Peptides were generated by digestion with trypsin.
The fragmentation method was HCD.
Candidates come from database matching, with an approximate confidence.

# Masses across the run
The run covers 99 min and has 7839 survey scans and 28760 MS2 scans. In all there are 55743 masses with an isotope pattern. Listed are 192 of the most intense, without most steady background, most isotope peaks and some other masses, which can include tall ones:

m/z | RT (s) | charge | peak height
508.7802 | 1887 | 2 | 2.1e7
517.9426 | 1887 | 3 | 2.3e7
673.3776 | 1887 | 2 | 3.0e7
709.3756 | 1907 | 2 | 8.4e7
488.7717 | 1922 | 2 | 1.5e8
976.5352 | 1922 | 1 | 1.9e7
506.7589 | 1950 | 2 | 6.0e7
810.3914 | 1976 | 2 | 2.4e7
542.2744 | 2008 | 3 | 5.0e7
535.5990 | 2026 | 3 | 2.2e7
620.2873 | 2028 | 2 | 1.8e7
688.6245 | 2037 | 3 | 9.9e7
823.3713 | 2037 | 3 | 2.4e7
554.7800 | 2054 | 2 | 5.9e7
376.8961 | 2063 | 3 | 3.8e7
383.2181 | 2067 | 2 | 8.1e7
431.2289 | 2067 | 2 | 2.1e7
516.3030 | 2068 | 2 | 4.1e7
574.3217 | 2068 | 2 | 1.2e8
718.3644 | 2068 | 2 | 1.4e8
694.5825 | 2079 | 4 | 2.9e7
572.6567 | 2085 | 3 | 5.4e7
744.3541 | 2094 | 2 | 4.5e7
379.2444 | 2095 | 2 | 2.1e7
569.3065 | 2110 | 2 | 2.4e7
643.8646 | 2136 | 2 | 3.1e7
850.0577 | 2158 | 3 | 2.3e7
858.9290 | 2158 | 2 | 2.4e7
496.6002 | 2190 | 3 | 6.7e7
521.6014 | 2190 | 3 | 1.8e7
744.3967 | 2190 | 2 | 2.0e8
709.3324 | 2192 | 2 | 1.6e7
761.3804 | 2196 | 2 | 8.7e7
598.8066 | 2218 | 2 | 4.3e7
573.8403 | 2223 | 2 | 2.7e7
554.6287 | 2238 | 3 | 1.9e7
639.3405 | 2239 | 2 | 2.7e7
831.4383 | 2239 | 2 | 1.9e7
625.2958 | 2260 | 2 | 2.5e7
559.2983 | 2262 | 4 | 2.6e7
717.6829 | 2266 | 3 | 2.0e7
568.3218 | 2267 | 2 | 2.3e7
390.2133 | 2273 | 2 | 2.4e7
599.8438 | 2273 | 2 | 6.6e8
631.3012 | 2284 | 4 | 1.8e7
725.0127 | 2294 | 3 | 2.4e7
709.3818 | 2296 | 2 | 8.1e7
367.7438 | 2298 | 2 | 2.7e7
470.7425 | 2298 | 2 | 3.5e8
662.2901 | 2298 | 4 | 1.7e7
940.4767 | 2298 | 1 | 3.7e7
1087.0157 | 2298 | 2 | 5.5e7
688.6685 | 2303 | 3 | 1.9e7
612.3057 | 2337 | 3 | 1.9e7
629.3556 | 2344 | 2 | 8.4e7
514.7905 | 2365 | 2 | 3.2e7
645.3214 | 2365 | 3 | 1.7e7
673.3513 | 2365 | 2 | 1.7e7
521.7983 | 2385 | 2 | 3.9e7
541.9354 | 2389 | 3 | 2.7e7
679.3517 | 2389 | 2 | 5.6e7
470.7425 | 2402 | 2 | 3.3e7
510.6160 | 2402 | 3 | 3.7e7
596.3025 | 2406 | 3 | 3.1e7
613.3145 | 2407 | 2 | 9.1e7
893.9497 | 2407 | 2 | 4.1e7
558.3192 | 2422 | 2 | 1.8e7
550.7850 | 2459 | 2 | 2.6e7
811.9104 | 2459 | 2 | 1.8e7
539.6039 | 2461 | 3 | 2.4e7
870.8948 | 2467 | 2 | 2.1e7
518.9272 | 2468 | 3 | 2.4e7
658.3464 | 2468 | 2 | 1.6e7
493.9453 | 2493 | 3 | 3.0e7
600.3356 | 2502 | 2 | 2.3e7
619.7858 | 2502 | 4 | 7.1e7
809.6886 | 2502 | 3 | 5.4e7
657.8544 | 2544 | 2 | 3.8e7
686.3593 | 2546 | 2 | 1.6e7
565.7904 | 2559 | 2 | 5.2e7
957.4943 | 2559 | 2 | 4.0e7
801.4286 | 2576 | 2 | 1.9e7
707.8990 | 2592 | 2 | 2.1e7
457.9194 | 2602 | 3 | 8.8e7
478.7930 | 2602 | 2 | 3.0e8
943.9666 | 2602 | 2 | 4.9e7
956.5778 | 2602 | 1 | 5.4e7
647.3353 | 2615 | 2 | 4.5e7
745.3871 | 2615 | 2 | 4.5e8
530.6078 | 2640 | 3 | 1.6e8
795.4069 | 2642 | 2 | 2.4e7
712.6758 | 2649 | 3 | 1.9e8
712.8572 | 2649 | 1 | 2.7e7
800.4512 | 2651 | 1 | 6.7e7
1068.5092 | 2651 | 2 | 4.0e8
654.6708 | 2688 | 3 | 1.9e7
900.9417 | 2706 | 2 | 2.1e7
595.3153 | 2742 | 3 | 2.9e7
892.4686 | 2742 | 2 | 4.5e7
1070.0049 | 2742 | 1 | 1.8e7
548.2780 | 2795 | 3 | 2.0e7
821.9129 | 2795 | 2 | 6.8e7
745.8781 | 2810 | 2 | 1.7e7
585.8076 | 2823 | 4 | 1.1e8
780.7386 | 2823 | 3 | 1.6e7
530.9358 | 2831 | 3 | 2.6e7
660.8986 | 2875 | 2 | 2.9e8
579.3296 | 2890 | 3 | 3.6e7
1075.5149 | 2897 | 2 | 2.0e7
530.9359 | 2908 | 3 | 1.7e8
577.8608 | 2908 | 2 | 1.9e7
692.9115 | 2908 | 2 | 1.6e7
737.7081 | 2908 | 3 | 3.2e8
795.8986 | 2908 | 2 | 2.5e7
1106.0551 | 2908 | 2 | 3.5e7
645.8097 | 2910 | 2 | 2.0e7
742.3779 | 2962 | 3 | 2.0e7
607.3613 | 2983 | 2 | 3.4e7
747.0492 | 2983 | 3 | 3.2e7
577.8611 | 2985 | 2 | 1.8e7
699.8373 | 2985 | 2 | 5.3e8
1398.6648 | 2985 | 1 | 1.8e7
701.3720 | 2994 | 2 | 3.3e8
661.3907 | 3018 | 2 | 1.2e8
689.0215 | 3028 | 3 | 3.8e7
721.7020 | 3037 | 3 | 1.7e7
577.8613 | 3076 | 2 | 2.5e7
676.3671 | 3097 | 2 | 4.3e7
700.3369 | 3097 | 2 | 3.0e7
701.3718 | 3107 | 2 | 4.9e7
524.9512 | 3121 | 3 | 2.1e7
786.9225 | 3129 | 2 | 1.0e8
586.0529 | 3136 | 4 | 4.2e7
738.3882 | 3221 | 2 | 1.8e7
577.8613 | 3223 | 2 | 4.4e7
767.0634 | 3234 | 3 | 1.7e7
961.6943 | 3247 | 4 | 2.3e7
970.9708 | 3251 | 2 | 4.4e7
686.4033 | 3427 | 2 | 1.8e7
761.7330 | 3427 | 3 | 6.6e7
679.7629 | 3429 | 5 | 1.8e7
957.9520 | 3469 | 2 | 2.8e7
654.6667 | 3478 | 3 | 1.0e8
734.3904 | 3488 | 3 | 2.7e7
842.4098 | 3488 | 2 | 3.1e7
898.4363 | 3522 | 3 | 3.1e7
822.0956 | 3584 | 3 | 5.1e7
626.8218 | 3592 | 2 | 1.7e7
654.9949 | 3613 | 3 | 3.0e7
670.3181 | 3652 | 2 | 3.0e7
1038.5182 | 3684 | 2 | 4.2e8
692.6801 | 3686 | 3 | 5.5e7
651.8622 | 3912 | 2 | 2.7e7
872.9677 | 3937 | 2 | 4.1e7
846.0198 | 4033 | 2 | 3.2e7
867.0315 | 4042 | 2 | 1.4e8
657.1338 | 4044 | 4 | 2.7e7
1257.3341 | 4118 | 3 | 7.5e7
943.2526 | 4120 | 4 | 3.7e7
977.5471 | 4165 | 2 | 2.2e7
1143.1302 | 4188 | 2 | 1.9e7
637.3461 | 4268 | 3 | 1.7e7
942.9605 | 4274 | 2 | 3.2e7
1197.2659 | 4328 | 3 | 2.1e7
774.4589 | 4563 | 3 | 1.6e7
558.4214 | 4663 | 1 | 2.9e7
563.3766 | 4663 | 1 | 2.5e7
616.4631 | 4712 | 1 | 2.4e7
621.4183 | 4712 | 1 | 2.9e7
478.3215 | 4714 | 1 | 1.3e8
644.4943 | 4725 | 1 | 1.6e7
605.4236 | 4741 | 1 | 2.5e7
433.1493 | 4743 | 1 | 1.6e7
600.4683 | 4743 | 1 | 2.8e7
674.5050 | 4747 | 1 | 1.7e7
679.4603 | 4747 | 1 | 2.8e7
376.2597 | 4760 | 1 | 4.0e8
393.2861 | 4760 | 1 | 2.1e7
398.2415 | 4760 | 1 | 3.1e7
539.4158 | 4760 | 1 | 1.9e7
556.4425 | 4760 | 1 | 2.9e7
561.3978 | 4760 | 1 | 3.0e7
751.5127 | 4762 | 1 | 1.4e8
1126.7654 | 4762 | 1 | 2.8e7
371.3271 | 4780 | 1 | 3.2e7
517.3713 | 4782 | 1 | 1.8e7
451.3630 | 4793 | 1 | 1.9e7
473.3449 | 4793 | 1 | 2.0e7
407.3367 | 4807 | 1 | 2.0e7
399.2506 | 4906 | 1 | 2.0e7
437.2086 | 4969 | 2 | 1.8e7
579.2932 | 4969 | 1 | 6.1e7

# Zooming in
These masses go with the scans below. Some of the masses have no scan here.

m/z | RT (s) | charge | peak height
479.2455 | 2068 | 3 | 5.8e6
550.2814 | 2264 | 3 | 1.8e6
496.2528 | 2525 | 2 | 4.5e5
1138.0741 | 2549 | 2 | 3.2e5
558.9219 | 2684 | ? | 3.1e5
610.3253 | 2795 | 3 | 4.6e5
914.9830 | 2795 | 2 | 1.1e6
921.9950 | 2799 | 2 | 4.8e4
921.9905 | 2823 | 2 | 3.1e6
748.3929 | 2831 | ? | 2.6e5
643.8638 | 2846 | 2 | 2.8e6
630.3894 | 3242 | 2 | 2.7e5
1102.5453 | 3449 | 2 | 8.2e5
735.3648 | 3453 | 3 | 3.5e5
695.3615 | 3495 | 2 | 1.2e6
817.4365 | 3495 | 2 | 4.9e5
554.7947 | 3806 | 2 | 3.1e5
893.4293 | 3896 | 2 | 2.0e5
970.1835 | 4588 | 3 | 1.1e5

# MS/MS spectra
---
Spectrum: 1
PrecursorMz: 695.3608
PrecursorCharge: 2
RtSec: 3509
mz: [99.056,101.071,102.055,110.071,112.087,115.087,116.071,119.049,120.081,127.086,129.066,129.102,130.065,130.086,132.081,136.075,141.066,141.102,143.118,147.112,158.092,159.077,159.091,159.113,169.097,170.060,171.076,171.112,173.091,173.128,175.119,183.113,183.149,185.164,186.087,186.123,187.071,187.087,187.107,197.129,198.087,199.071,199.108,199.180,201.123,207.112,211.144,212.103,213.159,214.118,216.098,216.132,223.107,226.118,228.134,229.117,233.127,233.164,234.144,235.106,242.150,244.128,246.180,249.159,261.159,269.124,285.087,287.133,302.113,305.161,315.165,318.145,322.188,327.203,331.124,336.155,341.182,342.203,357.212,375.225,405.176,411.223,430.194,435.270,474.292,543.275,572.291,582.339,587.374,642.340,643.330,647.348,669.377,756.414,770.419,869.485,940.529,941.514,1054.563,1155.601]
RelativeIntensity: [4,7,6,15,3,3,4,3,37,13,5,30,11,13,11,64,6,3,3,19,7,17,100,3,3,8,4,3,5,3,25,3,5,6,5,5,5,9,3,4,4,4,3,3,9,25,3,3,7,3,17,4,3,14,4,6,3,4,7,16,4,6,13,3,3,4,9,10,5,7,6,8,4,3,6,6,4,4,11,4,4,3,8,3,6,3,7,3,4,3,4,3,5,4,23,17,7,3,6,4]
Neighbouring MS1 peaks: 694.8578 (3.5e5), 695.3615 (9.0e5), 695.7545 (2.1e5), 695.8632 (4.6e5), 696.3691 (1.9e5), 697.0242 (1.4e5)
Interpretation: YATNAVTSFIFR
Match probability: 0.99
Fragment annotation: 175.12 y1, 322.19 y2, 435.27 y3, 582.34 y4, 669.38 y5, 770.42 y6, 869.49 y7, 940.53 y8, 1054.56 y9, 1155.60 y10, 235.11 b2, 336.16 b3, 158.09 y1-NH3, 305.16 y2-NH3, 318.15 b3-H2O, 207.11 a2, 269.12 int. ATN-H2O, 287.13 int. ATN, 112.09 immonium R-NH3, 120.08 immonium F, 136.08 immonium Y

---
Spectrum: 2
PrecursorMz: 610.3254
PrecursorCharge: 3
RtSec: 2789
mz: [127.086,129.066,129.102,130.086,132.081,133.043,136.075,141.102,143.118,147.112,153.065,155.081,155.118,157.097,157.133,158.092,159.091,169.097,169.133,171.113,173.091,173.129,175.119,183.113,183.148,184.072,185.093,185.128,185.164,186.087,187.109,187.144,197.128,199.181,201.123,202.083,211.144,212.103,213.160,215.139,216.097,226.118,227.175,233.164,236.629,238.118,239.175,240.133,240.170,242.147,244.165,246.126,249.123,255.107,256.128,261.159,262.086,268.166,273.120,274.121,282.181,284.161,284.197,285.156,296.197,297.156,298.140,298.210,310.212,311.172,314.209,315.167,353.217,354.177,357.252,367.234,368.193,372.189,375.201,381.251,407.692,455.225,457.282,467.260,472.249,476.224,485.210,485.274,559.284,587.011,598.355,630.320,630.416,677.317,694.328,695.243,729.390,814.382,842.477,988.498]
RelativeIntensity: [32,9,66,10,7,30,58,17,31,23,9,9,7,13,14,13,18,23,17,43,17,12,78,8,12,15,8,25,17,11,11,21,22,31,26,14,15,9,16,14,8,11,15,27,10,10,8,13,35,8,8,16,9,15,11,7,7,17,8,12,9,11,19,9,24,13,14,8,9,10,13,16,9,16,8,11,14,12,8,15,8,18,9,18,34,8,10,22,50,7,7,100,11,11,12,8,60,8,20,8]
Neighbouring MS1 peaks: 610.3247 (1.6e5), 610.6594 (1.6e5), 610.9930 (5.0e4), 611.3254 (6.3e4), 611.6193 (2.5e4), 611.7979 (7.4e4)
Interpretation: VANSIIGATC(cam)LVASPAER
Match probability: 0.99
Fragment annotation: 175.12 y1, 375.20 y3, 472.25 y4, 236.63 y4++, 559.28 y5, 630.32 y6, 729.39 y7, 842.48 y8, 171.11 b2, 285.16 b3, 372.19 b4, 485.27 b5, 598.36 b6, 158.09 y1-NH3, 455.23 y4-NH3, 354.18 b4-H2O, 467.26 b5-H2O, 143.12 a2, 238.12 int. ASP-H2O, 255.11 int. ANS-H2O, 256.13 int. ASP, 273.12 int. ANS, 284.20 int. IIG, 296.20 int. SII-H2O, 297.16 int. NSI-H2O, 298.14 int. PAE, 314.21 int. SII, 315.17 int. NSI, 133.04 immonium C(cam)

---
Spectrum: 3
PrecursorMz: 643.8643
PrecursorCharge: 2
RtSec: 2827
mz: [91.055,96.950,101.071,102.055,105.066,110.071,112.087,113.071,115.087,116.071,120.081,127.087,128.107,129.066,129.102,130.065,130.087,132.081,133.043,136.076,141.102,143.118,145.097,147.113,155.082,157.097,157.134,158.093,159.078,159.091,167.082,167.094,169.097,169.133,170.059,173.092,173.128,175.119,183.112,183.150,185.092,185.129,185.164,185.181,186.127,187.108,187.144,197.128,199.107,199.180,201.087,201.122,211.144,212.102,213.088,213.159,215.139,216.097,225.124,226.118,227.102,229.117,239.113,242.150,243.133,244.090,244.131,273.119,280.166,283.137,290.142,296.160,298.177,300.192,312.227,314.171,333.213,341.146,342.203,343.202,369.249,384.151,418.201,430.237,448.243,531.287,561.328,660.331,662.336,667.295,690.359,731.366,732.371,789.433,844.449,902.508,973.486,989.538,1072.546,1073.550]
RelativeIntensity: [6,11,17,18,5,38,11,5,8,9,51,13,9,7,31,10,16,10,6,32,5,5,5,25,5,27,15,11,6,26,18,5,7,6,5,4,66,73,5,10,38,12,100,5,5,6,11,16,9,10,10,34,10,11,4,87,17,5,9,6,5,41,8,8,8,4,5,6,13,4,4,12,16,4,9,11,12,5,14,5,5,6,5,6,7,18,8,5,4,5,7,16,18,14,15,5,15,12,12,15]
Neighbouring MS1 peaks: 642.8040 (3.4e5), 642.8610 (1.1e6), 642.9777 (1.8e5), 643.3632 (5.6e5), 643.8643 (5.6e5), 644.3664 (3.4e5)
Interpretation: SIPSIVELDSVK
Match probability: 0.99
Fragment annotation: 147.11 y1, 333.21 y3, 448.24 y4, 561.33 y5, 690.36 y6, 789.43 y7, 902.51 y8, 989.54 y9, 201.12 b2, 298.18 b3, 129.10 y1-H2O, 130.09 y1-NH3, 430.24 y4-H2O, 183.11 b2-H2O, 280.17 b3-H2O, 173.13 a2, 102.06 immonium E

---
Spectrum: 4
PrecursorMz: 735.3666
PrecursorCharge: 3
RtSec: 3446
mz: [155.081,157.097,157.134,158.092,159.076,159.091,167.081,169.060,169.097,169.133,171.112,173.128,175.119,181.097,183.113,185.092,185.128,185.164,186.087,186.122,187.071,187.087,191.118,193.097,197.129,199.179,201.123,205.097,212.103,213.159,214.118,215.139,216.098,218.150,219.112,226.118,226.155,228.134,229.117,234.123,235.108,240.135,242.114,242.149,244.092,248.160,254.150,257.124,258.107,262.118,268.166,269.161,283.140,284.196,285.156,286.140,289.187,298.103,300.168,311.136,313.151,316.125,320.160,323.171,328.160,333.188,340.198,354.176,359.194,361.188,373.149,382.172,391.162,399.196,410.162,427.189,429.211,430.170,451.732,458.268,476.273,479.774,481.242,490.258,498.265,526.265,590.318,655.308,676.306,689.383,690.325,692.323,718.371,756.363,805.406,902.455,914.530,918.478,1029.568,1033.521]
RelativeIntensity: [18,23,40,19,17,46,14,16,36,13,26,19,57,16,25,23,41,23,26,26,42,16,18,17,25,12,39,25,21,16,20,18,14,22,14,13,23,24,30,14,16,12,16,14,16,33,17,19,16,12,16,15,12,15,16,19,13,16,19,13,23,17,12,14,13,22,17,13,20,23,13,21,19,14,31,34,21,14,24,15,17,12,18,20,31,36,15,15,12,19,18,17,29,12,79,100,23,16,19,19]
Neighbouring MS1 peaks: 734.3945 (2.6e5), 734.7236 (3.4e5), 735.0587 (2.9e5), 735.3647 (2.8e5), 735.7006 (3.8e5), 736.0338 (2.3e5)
Interpretation: IWENFVEGEVVPSGANVETK
Match probability: 0.90
Fragment annotation: 248.16 y2, 476.27 y4, 590.32 y5, 718.37 y7, 805.41 y8, 902.46 y9, 451.73 y9++, 300.17 b2, 429.21 b3, 690.33 b5, 359.19 y3-H2O, 159.09 immonium W

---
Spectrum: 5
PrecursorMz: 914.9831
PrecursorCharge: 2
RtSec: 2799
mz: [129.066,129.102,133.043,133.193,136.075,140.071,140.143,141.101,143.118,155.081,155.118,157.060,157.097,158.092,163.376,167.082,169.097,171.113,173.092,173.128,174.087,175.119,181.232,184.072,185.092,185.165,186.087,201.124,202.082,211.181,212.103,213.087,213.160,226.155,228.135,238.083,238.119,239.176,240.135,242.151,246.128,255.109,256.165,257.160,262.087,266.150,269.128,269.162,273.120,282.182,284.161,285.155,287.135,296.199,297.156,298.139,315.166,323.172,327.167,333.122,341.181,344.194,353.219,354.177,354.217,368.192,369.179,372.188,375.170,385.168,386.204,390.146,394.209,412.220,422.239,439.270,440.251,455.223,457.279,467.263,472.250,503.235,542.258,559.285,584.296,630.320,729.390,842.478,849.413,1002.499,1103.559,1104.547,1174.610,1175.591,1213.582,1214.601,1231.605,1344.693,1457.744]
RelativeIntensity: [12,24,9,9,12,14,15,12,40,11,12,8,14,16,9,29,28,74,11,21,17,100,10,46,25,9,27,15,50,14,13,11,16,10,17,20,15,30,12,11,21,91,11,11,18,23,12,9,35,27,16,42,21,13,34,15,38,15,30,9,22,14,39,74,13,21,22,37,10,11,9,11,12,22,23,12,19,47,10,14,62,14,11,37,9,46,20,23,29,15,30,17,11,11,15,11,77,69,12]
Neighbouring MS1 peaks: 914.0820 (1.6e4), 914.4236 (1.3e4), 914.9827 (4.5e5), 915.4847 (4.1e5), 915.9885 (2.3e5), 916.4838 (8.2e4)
The same neutral mass as scan 2, at another charge and at about the same time. Shared peaks include that scan's b3, b4, y1, y4, y5, y6, y7 and y8.
Interpretation: VANSIIGATC(cam)LVASPAER
Match probability: 0.99
Fragment annotation: 175.12 y1, 472.25 y4, 559.29 y5, 630.32 y6, 729.39 y7, 842.48 y8, 1002.50 y9, 1103.56 y10, 1231.61 y12, 1344.69 y13, 171.11 b2, 285.16 b3, 372.19 b4, 158.09 y1-NH3, 287.14 y2-NH3, 455.22 y4-NH3, 542.26 y5-NH3, 1213.58 y12-H2O, 1214.60 y12-NH3, 354.18 b4-H2O, 467.26 b5-H2O, 143.12 a2, 257.16 a3, 344.19 a4, 242.15 int. IGA, 255.11 int. ANS-H2O, 273.12 int. ANS, 297.16 int. NSI-H2O, 298.14 int. PAE, 315.17 int. NSI, 327.17 int. ASPA, 333.12 int. ATC(cam), 375.17 int. TC(cam)L, 386.20 int. ANSI, 390.15 int. GATC(cam), 133.04 immonium C(cam)

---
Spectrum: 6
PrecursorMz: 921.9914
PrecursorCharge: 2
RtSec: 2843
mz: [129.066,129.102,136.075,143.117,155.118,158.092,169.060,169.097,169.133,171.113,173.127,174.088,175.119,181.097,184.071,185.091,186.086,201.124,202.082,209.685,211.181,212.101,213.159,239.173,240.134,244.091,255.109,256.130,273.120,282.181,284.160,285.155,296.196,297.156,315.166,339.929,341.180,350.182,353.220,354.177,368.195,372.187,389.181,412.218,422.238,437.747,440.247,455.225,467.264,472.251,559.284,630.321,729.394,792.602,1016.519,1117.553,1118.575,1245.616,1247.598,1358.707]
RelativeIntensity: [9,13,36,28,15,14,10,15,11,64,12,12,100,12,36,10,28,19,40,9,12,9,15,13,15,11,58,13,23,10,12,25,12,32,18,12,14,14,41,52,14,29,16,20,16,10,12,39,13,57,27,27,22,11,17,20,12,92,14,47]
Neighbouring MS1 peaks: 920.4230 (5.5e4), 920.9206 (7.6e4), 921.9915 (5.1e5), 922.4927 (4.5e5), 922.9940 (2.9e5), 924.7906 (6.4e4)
Relative to scan 2, this peptide measures about 14.01 Da heavier. Recurring here: scan 2's b2, b3, b4, y1, y4, y5, y6 and y7.
Interpretation: VANSIIGATC(pam)LVASPAER
Match probability: 0.75
Fragment annotation: 175.12 y1, 472.25 y4, 559.28 y5, 630.32 y6, 729.39 y7, 1016.52 y9, 1245.62 y12, 1358.71 y13, 171.11 b2, 285.16 b3, 372.19 b4, 158.09 y1-NH3, 455.23 y4-NH3, 354.18 b4-H2O, 467.26 b5-H2O, 143.12 a2, 129.07 int. GA, 169.10 int. PA, 173.13 int. SI-CO, 174.09 int. NS-CO, 184.07 int. NS-H2O, 185.09 int. SP, 186.09 int. AN, 201.12 int. SI, 202.08 int. NS, 213.16 int. LV, 255.11 int. ANS-H2O, 256.13 int. ASP, 273.12 int. ANS, 297.16 int. NSI-H2O, 315.17 int. NSI

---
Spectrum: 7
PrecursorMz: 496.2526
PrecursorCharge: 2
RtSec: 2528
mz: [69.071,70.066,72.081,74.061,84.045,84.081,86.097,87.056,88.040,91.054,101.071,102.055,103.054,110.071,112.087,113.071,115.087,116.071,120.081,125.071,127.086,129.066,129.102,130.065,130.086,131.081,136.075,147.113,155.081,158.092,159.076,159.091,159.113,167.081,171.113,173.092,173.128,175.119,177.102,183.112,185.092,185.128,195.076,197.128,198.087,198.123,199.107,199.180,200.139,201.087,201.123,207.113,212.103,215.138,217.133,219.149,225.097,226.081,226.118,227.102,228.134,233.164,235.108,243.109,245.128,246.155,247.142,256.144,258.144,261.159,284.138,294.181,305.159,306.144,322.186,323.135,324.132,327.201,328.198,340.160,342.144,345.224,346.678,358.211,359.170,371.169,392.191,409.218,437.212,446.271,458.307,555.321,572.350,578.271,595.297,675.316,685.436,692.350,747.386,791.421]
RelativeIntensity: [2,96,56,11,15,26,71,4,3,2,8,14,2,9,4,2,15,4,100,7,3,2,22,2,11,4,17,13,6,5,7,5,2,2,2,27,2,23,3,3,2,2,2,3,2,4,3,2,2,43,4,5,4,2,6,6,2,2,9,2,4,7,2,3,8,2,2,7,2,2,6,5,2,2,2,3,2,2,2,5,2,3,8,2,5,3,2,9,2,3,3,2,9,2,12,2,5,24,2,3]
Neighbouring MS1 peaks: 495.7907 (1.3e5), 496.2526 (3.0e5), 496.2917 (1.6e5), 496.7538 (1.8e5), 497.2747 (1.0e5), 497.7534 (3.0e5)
Interpretation: AEVPWSFR
Match probability: 0.99
Fragment annotation: 175.12 y1, 322.19 y2, 409.22 y3, 595.30 y4, 692.35 y5, 346.68 y5++, 791.42 y6, 201.09 b2, 158.09 y1-NH3, 305.16 y2-NH3, 392.19 y3-NH3, 578.27 y4-NH3, 173.09 a2, 197.13 int. VP, 207.11 int. SF-CO, 235.11 int. SF, 256.14 int. PW-CO, 284.14 int. PW, 371.17 int. PWS, 70.07 immonium P, 72.08 immonium V, 84.05 immonium E-H2O, 102.06 immonium E, 112.09 immonium R-NH3, 120.08 immonium F, 159.09 immonium W

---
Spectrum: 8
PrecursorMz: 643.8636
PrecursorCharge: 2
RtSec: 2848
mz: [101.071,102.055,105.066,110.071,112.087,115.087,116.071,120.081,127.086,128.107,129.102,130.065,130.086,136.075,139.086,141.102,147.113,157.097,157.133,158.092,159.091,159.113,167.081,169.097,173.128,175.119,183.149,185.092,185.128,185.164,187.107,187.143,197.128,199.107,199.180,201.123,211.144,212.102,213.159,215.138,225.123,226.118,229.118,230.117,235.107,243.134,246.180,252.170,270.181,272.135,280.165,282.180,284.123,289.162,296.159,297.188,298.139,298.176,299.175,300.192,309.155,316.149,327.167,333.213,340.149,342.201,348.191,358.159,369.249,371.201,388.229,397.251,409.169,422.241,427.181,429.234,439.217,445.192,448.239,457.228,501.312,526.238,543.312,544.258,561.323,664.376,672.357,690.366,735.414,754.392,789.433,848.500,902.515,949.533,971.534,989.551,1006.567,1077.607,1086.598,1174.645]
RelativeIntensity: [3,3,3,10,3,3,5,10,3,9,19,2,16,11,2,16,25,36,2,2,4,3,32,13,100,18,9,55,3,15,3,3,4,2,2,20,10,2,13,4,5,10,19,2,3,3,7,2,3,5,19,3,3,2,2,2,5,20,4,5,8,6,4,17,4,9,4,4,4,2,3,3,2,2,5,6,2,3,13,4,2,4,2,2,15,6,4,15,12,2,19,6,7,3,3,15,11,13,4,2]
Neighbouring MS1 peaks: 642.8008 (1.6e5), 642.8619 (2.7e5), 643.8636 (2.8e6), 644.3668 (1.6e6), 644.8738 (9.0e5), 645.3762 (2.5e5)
Same precursor as scan 3 and at about the same time. The peaks in common include that scan's y1, y3, y4, y5, y6, y7, y8 and y9.
Interpretation: SIPSIVELDSVK
Match probability: 0.99
Fragment annotation: 147.11 y1, 246.18 y2, 333.21 y3, 448.24 y4, 561.32 y5, 690.37 y6, 789.43 y7, 902.52 y8, 989.55 y9, 1086.60 y10, 201.12 b2, 298.18 b3, 129.10 y1-H2O, 130.09 y1-NH3, 543.31 y5-H2O, 672.36 y6-H2O, 971.53 y9-H2O, 280.17 b3-H2O, 173.13 a2, 270.18 a3, 298.14 int. LDS-H2O, 300.19 int. SIV, 316.15 int. LDS, 340.15 int. ELD-H2O, 342.20 int. IVE, 358.16 int. ELD, 429.23 int. SIVE, 445.19 int. ELDS, 457.23 int. VELD, 102.06 immonium E
Likely co-fragmented peptide: LPAGTIAYLVNR [z=2] - 175.12 y1, 211.14 b2, 282.18 b3, 289.16 y2, 388.23 y3, 501.31 y4, 664.38 y5, 735.41 y6, 848.50 y7, 1006.57 y9, 1077.61 y10

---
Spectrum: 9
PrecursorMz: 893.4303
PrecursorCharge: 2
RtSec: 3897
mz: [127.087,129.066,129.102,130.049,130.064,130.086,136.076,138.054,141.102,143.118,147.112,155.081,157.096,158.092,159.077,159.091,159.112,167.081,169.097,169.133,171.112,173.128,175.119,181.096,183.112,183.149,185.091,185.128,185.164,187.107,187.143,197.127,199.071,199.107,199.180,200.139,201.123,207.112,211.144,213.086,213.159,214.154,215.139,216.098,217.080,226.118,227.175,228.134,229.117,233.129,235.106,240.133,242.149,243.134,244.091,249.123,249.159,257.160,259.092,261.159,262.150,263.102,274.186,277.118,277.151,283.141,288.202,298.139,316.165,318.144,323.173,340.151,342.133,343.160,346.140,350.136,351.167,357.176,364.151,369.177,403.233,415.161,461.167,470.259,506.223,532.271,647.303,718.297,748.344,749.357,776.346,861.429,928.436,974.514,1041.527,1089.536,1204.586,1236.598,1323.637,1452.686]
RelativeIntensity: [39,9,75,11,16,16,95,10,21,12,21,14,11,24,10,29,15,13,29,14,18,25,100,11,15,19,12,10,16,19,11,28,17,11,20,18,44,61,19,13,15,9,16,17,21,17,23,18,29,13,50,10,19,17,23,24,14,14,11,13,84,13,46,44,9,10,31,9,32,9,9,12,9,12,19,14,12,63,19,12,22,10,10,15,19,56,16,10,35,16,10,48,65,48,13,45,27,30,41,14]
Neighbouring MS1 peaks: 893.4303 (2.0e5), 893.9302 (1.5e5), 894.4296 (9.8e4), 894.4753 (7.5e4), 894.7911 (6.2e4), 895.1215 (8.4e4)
Interpretation: VSFESFDILTDEEVR
Match probability: 0.99
Fragment annotation: 175.12 y1, 274.19 y2, 403.23 y3, 532.27 y4, 647.30 y5, 748.34 y6, 861.43 y7, 974.51 y8, 1089.54 y9, 1236.60 y10, 1323.64 y11, 1452.69 y12, 187.11 b2, 158.09 y1-NH3, 257.16 y2-NH3, 169.10 b2-H2O, 316.17 b3-H2O, 159.11 a2, 346.14 int. SFE-H2O, 350.14 int. SFD, 364.15 int. SFE
Likely co-fragmented peptide: LDQLIYIPLPDEDSR [z=2] - 229.12 b2, 262.15 y2, 357.18 b3, 470.26 b4, 506.22 y4, 718.30 y6, 928.44 y8, 1204.59 y10

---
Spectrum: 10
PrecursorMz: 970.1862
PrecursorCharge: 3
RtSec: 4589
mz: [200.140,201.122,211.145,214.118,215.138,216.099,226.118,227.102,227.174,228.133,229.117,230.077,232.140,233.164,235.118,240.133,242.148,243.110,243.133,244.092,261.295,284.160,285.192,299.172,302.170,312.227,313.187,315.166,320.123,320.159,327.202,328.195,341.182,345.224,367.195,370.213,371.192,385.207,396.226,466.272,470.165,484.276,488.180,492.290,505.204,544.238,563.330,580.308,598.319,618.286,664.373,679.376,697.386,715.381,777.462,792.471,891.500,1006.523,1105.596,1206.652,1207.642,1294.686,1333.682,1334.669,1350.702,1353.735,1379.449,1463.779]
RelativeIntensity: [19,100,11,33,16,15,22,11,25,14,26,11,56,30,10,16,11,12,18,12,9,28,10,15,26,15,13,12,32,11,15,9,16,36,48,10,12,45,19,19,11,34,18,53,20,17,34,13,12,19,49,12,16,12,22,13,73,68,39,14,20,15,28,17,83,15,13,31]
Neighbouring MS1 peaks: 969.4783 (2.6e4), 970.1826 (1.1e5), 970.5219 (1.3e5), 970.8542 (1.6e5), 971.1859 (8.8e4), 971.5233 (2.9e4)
Interpretation: SLTTVGGVIGQGFDILGSTVDNLTAFLGR
Match probability: 0.99
Fragment annotation: 232.14 y2, 345.22 y3, 492.29 y4, 563.33 y5, 664.37 y6, 777.46 y7, 891.50 y8, 1006.52 y9, 1105.60 y10, 1206.65 y11, 1350.70 y13, 1463.78 y14, 201.12 b2, 302.17 b3, 328.20 y3-NH3, 1333.68 y13-NH3, 284.16 b3-H2O, 385.21 b4-H2O, 484.28 b5-H2O, 598.32 b7-H2O, 697.39 b8-H2O, 200.14 int. NL-CO, 214.12 int. VGG, 215.14 int. LT, 227.17 int. IL, 228.13 int. NL, 229.12 int. DI, 230.08 int. DN, 243.11 int. GQG, 299.17 int. IGQ, 313.19 int. VGGV, 315.17 int. TVGG, 320.12 int. GFD, 320.16 int. TAF, 327.20 int. GGVI

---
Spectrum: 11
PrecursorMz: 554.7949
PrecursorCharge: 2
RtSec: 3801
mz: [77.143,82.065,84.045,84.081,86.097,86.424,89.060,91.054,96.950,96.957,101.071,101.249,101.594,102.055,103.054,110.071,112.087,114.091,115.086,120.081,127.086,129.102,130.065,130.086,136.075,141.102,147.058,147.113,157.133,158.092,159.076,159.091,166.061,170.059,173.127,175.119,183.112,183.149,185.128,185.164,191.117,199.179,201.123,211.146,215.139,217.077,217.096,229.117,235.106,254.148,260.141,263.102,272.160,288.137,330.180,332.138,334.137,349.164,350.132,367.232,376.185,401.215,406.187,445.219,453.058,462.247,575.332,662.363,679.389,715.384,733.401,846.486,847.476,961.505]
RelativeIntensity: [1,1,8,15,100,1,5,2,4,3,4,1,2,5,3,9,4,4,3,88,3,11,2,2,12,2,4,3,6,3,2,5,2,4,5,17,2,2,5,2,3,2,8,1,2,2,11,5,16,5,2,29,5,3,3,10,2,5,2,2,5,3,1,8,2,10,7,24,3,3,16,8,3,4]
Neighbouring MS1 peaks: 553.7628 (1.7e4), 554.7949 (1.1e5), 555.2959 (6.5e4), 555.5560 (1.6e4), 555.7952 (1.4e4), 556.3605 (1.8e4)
Interpretation: FDLASILC(pam)R
Match probability: 0.90
Fragment annotation: 175.12 y1, 349.16 y2, 462.25 y3, 575.33 y4, 662.36 y5, 733.40 y6, 846.49 y7, 961.51 y8, 263.10 b2, 376.19 b3, 158.09 y1-NH3, 332.14 y2-NH3, 445.22 y3-NH3, 715.38 y6-H2O, 235.11 a2, 157.13 int. LA-CO, 159.08 int. AS, 173.13 int. SI-CO, 183.11 int. SI-H2O, 185.13 int. LA, 201.12 int. SI, 229.12 int. DL, 254.15 int. LAS-H2O, 260.14 int. LC(pam)-CO, 272.16 int. LAS, 288.14 int. LC(pam), 86.10 immonium L/I, 112.09 immonium R-NH3, 120.08 immonium F

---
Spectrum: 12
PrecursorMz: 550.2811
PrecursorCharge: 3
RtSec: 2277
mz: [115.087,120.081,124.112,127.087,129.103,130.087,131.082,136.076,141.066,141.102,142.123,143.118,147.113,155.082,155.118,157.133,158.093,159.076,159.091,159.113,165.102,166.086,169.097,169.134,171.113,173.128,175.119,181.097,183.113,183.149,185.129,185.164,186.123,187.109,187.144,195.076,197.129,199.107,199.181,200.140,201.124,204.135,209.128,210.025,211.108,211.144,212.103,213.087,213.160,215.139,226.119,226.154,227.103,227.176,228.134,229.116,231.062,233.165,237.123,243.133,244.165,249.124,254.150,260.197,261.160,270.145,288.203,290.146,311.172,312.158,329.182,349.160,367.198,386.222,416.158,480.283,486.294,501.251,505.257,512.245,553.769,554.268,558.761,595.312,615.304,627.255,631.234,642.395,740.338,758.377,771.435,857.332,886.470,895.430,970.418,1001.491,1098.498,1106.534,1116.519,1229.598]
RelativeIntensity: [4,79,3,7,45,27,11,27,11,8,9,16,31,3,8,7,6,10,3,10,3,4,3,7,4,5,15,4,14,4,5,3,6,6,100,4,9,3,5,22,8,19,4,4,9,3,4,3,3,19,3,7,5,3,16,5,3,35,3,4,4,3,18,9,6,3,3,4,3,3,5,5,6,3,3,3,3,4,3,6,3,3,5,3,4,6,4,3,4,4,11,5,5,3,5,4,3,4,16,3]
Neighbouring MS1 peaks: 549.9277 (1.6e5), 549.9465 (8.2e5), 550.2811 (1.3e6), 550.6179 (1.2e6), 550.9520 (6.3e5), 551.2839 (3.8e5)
Interpretation: TLNLTPNHYDLYGK
Match probability: 0.99
Fragment annotation: 147.11 y1, 204.14 y2, 367.20 y3, 480.28 y4, 595.31 y5, 758.38 y6, 895.43 y7, 1106.53 y9, 553.77 y9++, 215.14 b2, 329.18 b3, 129.10 y1-H2O, 130.09 y1-NH3, 186.12 y2-H2O, 187.11 y2-NH3, 197.13 b2-H2O, 311.17 b3-H2O, 312.16 b3-NH3, 187.14 a2, 349.16 int. PNH, 416.16 int. HYD, 627.26 int. PNHYD, 740.34 int. PNHYDL, 136.08 immonium Y, 554.27 y9++ iso1

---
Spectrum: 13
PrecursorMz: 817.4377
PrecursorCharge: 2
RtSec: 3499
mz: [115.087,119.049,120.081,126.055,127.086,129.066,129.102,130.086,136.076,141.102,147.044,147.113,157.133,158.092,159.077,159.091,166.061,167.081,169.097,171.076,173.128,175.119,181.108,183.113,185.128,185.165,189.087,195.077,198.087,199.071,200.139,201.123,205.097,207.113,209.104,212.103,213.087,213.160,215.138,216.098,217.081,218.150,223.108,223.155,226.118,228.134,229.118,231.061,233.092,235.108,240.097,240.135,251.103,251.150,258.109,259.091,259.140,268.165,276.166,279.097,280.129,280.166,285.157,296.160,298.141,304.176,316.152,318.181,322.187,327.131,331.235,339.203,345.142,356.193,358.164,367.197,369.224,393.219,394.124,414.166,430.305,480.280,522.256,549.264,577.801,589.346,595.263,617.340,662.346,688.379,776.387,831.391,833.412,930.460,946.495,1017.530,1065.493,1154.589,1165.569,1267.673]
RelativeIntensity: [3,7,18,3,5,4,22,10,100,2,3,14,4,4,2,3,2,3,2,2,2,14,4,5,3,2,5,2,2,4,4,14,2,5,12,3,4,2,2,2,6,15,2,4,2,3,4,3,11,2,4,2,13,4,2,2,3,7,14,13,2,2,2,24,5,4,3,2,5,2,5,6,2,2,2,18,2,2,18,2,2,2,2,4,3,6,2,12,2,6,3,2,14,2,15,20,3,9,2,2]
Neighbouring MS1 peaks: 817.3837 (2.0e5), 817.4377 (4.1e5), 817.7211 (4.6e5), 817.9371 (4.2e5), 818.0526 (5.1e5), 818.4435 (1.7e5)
Interpretation: (pyro)-QLAALHALGNISGETR
Match probability: 0.99
Fragment annotation: 175.12 y1, 276.17 y2, 549.26 y5, 662.35 y6, 776.39 y7, 833.41 y8, 946.50 y9, 1017.53 y10, 1154.59 y11, 577.80 y11++, 1267.67 y12, 296.16 b3, 367.20 b4, 480.28 b5, 617.34 b6, 688.38 b7, 158.09 y1-NH3, 259.14 y2-NH3, 207.11 b2-H2O, 268.17 a3, 339.20 a4, 589.35 a6, 285.16 int. LGN, 322.19 int. ALH, 356.19 int. ALGN

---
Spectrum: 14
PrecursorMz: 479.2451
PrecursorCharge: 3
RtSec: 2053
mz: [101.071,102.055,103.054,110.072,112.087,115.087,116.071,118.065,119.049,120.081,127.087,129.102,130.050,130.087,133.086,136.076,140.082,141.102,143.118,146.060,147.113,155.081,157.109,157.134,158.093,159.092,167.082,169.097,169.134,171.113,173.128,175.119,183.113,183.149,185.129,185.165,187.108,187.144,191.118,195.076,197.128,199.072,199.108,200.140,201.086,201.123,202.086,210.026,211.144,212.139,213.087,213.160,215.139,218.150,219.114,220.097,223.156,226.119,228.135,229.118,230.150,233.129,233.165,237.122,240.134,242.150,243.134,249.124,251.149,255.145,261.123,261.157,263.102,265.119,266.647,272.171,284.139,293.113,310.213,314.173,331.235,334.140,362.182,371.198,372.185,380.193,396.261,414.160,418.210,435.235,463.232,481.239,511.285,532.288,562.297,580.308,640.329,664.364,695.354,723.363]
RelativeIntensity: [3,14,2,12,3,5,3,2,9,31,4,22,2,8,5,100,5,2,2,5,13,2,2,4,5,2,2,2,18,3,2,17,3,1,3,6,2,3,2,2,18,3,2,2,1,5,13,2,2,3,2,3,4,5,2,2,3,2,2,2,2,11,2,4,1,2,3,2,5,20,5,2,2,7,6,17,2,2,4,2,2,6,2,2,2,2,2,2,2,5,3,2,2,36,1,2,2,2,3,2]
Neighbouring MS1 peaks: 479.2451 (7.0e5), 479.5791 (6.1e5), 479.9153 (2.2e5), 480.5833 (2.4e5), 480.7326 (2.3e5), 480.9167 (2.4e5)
Interpretation: unassigned

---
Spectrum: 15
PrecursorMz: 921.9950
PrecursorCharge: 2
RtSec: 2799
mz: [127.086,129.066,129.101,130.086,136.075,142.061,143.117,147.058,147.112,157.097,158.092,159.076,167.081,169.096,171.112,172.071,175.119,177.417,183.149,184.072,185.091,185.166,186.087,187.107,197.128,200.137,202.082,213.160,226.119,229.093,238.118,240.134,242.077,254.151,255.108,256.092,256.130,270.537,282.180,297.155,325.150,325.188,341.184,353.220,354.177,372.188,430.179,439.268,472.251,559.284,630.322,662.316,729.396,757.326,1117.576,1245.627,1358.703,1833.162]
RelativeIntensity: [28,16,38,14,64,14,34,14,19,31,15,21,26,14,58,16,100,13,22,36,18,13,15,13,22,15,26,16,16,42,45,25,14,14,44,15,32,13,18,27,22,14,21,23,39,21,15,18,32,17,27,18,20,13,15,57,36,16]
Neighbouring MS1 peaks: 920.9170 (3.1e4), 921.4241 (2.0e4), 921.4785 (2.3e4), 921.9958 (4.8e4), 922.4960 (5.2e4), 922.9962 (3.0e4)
Compared with scan 2, the neutral mass is about 14.02 Da heavier. Shared peaks include that scan's b2, b4, y1, y4, y5, y6 and y7.
Interpretation: VANSIIGATC(pam)LVASPAER
Match probability: 0.70
Fragment annotation: 175.12 y1, 472.25 y4, 559.28 y5, 630.32 y6, 729.40 y7, 1117.58 y10, 1245.63 y12, 1358.70 y13, 171.11 b2, 372.19 b4, 158.09 y1-NH3, 354.18 b4-H2O, 143.12 a2, 238.12 int. ASP-H2O, 256.13 int. ASP

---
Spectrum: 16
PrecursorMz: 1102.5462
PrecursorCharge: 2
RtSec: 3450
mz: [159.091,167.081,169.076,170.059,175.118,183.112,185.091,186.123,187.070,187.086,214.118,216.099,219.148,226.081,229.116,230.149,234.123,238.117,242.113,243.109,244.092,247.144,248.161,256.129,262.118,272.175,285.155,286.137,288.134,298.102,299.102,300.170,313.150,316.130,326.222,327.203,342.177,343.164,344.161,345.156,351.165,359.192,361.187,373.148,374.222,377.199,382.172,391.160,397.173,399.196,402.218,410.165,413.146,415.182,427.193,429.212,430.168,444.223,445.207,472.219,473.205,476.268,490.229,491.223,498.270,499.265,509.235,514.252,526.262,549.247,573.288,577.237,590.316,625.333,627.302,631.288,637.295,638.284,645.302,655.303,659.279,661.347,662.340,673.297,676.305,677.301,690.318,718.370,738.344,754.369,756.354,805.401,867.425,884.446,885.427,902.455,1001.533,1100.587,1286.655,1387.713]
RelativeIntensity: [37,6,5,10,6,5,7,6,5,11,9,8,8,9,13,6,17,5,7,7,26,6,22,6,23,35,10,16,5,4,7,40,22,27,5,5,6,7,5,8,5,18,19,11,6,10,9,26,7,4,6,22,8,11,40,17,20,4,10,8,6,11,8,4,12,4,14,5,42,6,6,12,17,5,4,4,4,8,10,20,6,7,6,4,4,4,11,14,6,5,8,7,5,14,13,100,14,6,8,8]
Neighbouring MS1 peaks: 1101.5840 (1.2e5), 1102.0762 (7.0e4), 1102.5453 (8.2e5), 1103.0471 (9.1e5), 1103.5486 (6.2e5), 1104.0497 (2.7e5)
The same neutral mass as scan 4, at another charge and at about the same time. Recurring here: scan 4's b3, b5, y2, y4, y5, y7, y8 and y9.
Interpretation: IWENFVEGEVVPSGANVETK
Match probability: 0.99
Fragment annotation: 248.16 y2, 377.20 y3, 476.27 y4, 590.32 y5, 661.35 y6, 718.37 y7, 805.40 y8, 902.46 y9, 1001.53 y10, 1100.59 y11, 1286.66 y13, 300.17 b2, 429.21 b3, 690.32 b5, 230.15 y2-H2O, 359.19 y3-H2O, 573.29 y5-NH3, 884.45 y9-H2O, 885.43 y9-NH3, 673.30 b5-NH3, 272.18 a2, 216.10 int. SGA, 242.11 int. PSG, 243.11 int. GAN, 285.16 int. ANV, 286.14 int. VEG, 313.15 int. PSGA, 342.18 int. GANV, 361.19 int. NFV, 373.15 int. ENF-H2O, 391.16 int. ENF, 415.18 int. VEGE, 427.19 int. PSGAN, 430.17 int. WEN, 490.23 int. ENFV, 526.26 int. PSGANV, 577.24 int. WENF, 159.09 immonium W

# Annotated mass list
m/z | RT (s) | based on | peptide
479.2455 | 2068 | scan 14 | unassigned
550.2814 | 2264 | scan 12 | TLNLTPNHYDLYGK
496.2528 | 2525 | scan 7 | AEVPWSFR
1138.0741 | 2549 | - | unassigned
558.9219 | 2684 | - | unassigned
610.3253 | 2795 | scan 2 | VANSIIGATC(cam)LVASPAER
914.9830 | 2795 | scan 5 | VANSIIGATC(cam)LVASPAER
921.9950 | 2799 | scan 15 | VANSIIGATC(pam)LVASPAER (uncertain)
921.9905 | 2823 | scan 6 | VANSIIGATC(pam)LVASPAER (uncertain)
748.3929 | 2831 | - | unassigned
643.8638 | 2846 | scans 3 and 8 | SIPSIVELDSVK
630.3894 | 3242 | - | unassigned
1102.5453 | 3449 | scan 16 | IWENFVEGEVVPSGANVETK
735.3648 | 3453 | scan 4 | IWENFVEGEVVPSGANVETK
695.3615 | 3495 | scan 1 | YATNAVTSFIFR
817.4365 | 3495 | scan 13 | (pyro)-QLAALHALGNISGETR
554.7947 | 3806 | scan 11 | FDLASILC(pam)R
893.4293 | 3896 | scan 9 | VSFESFDILTDEEVR
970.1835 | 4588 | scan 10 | SLTTVGGVIGQGFDILGSTVDNLTAFLGR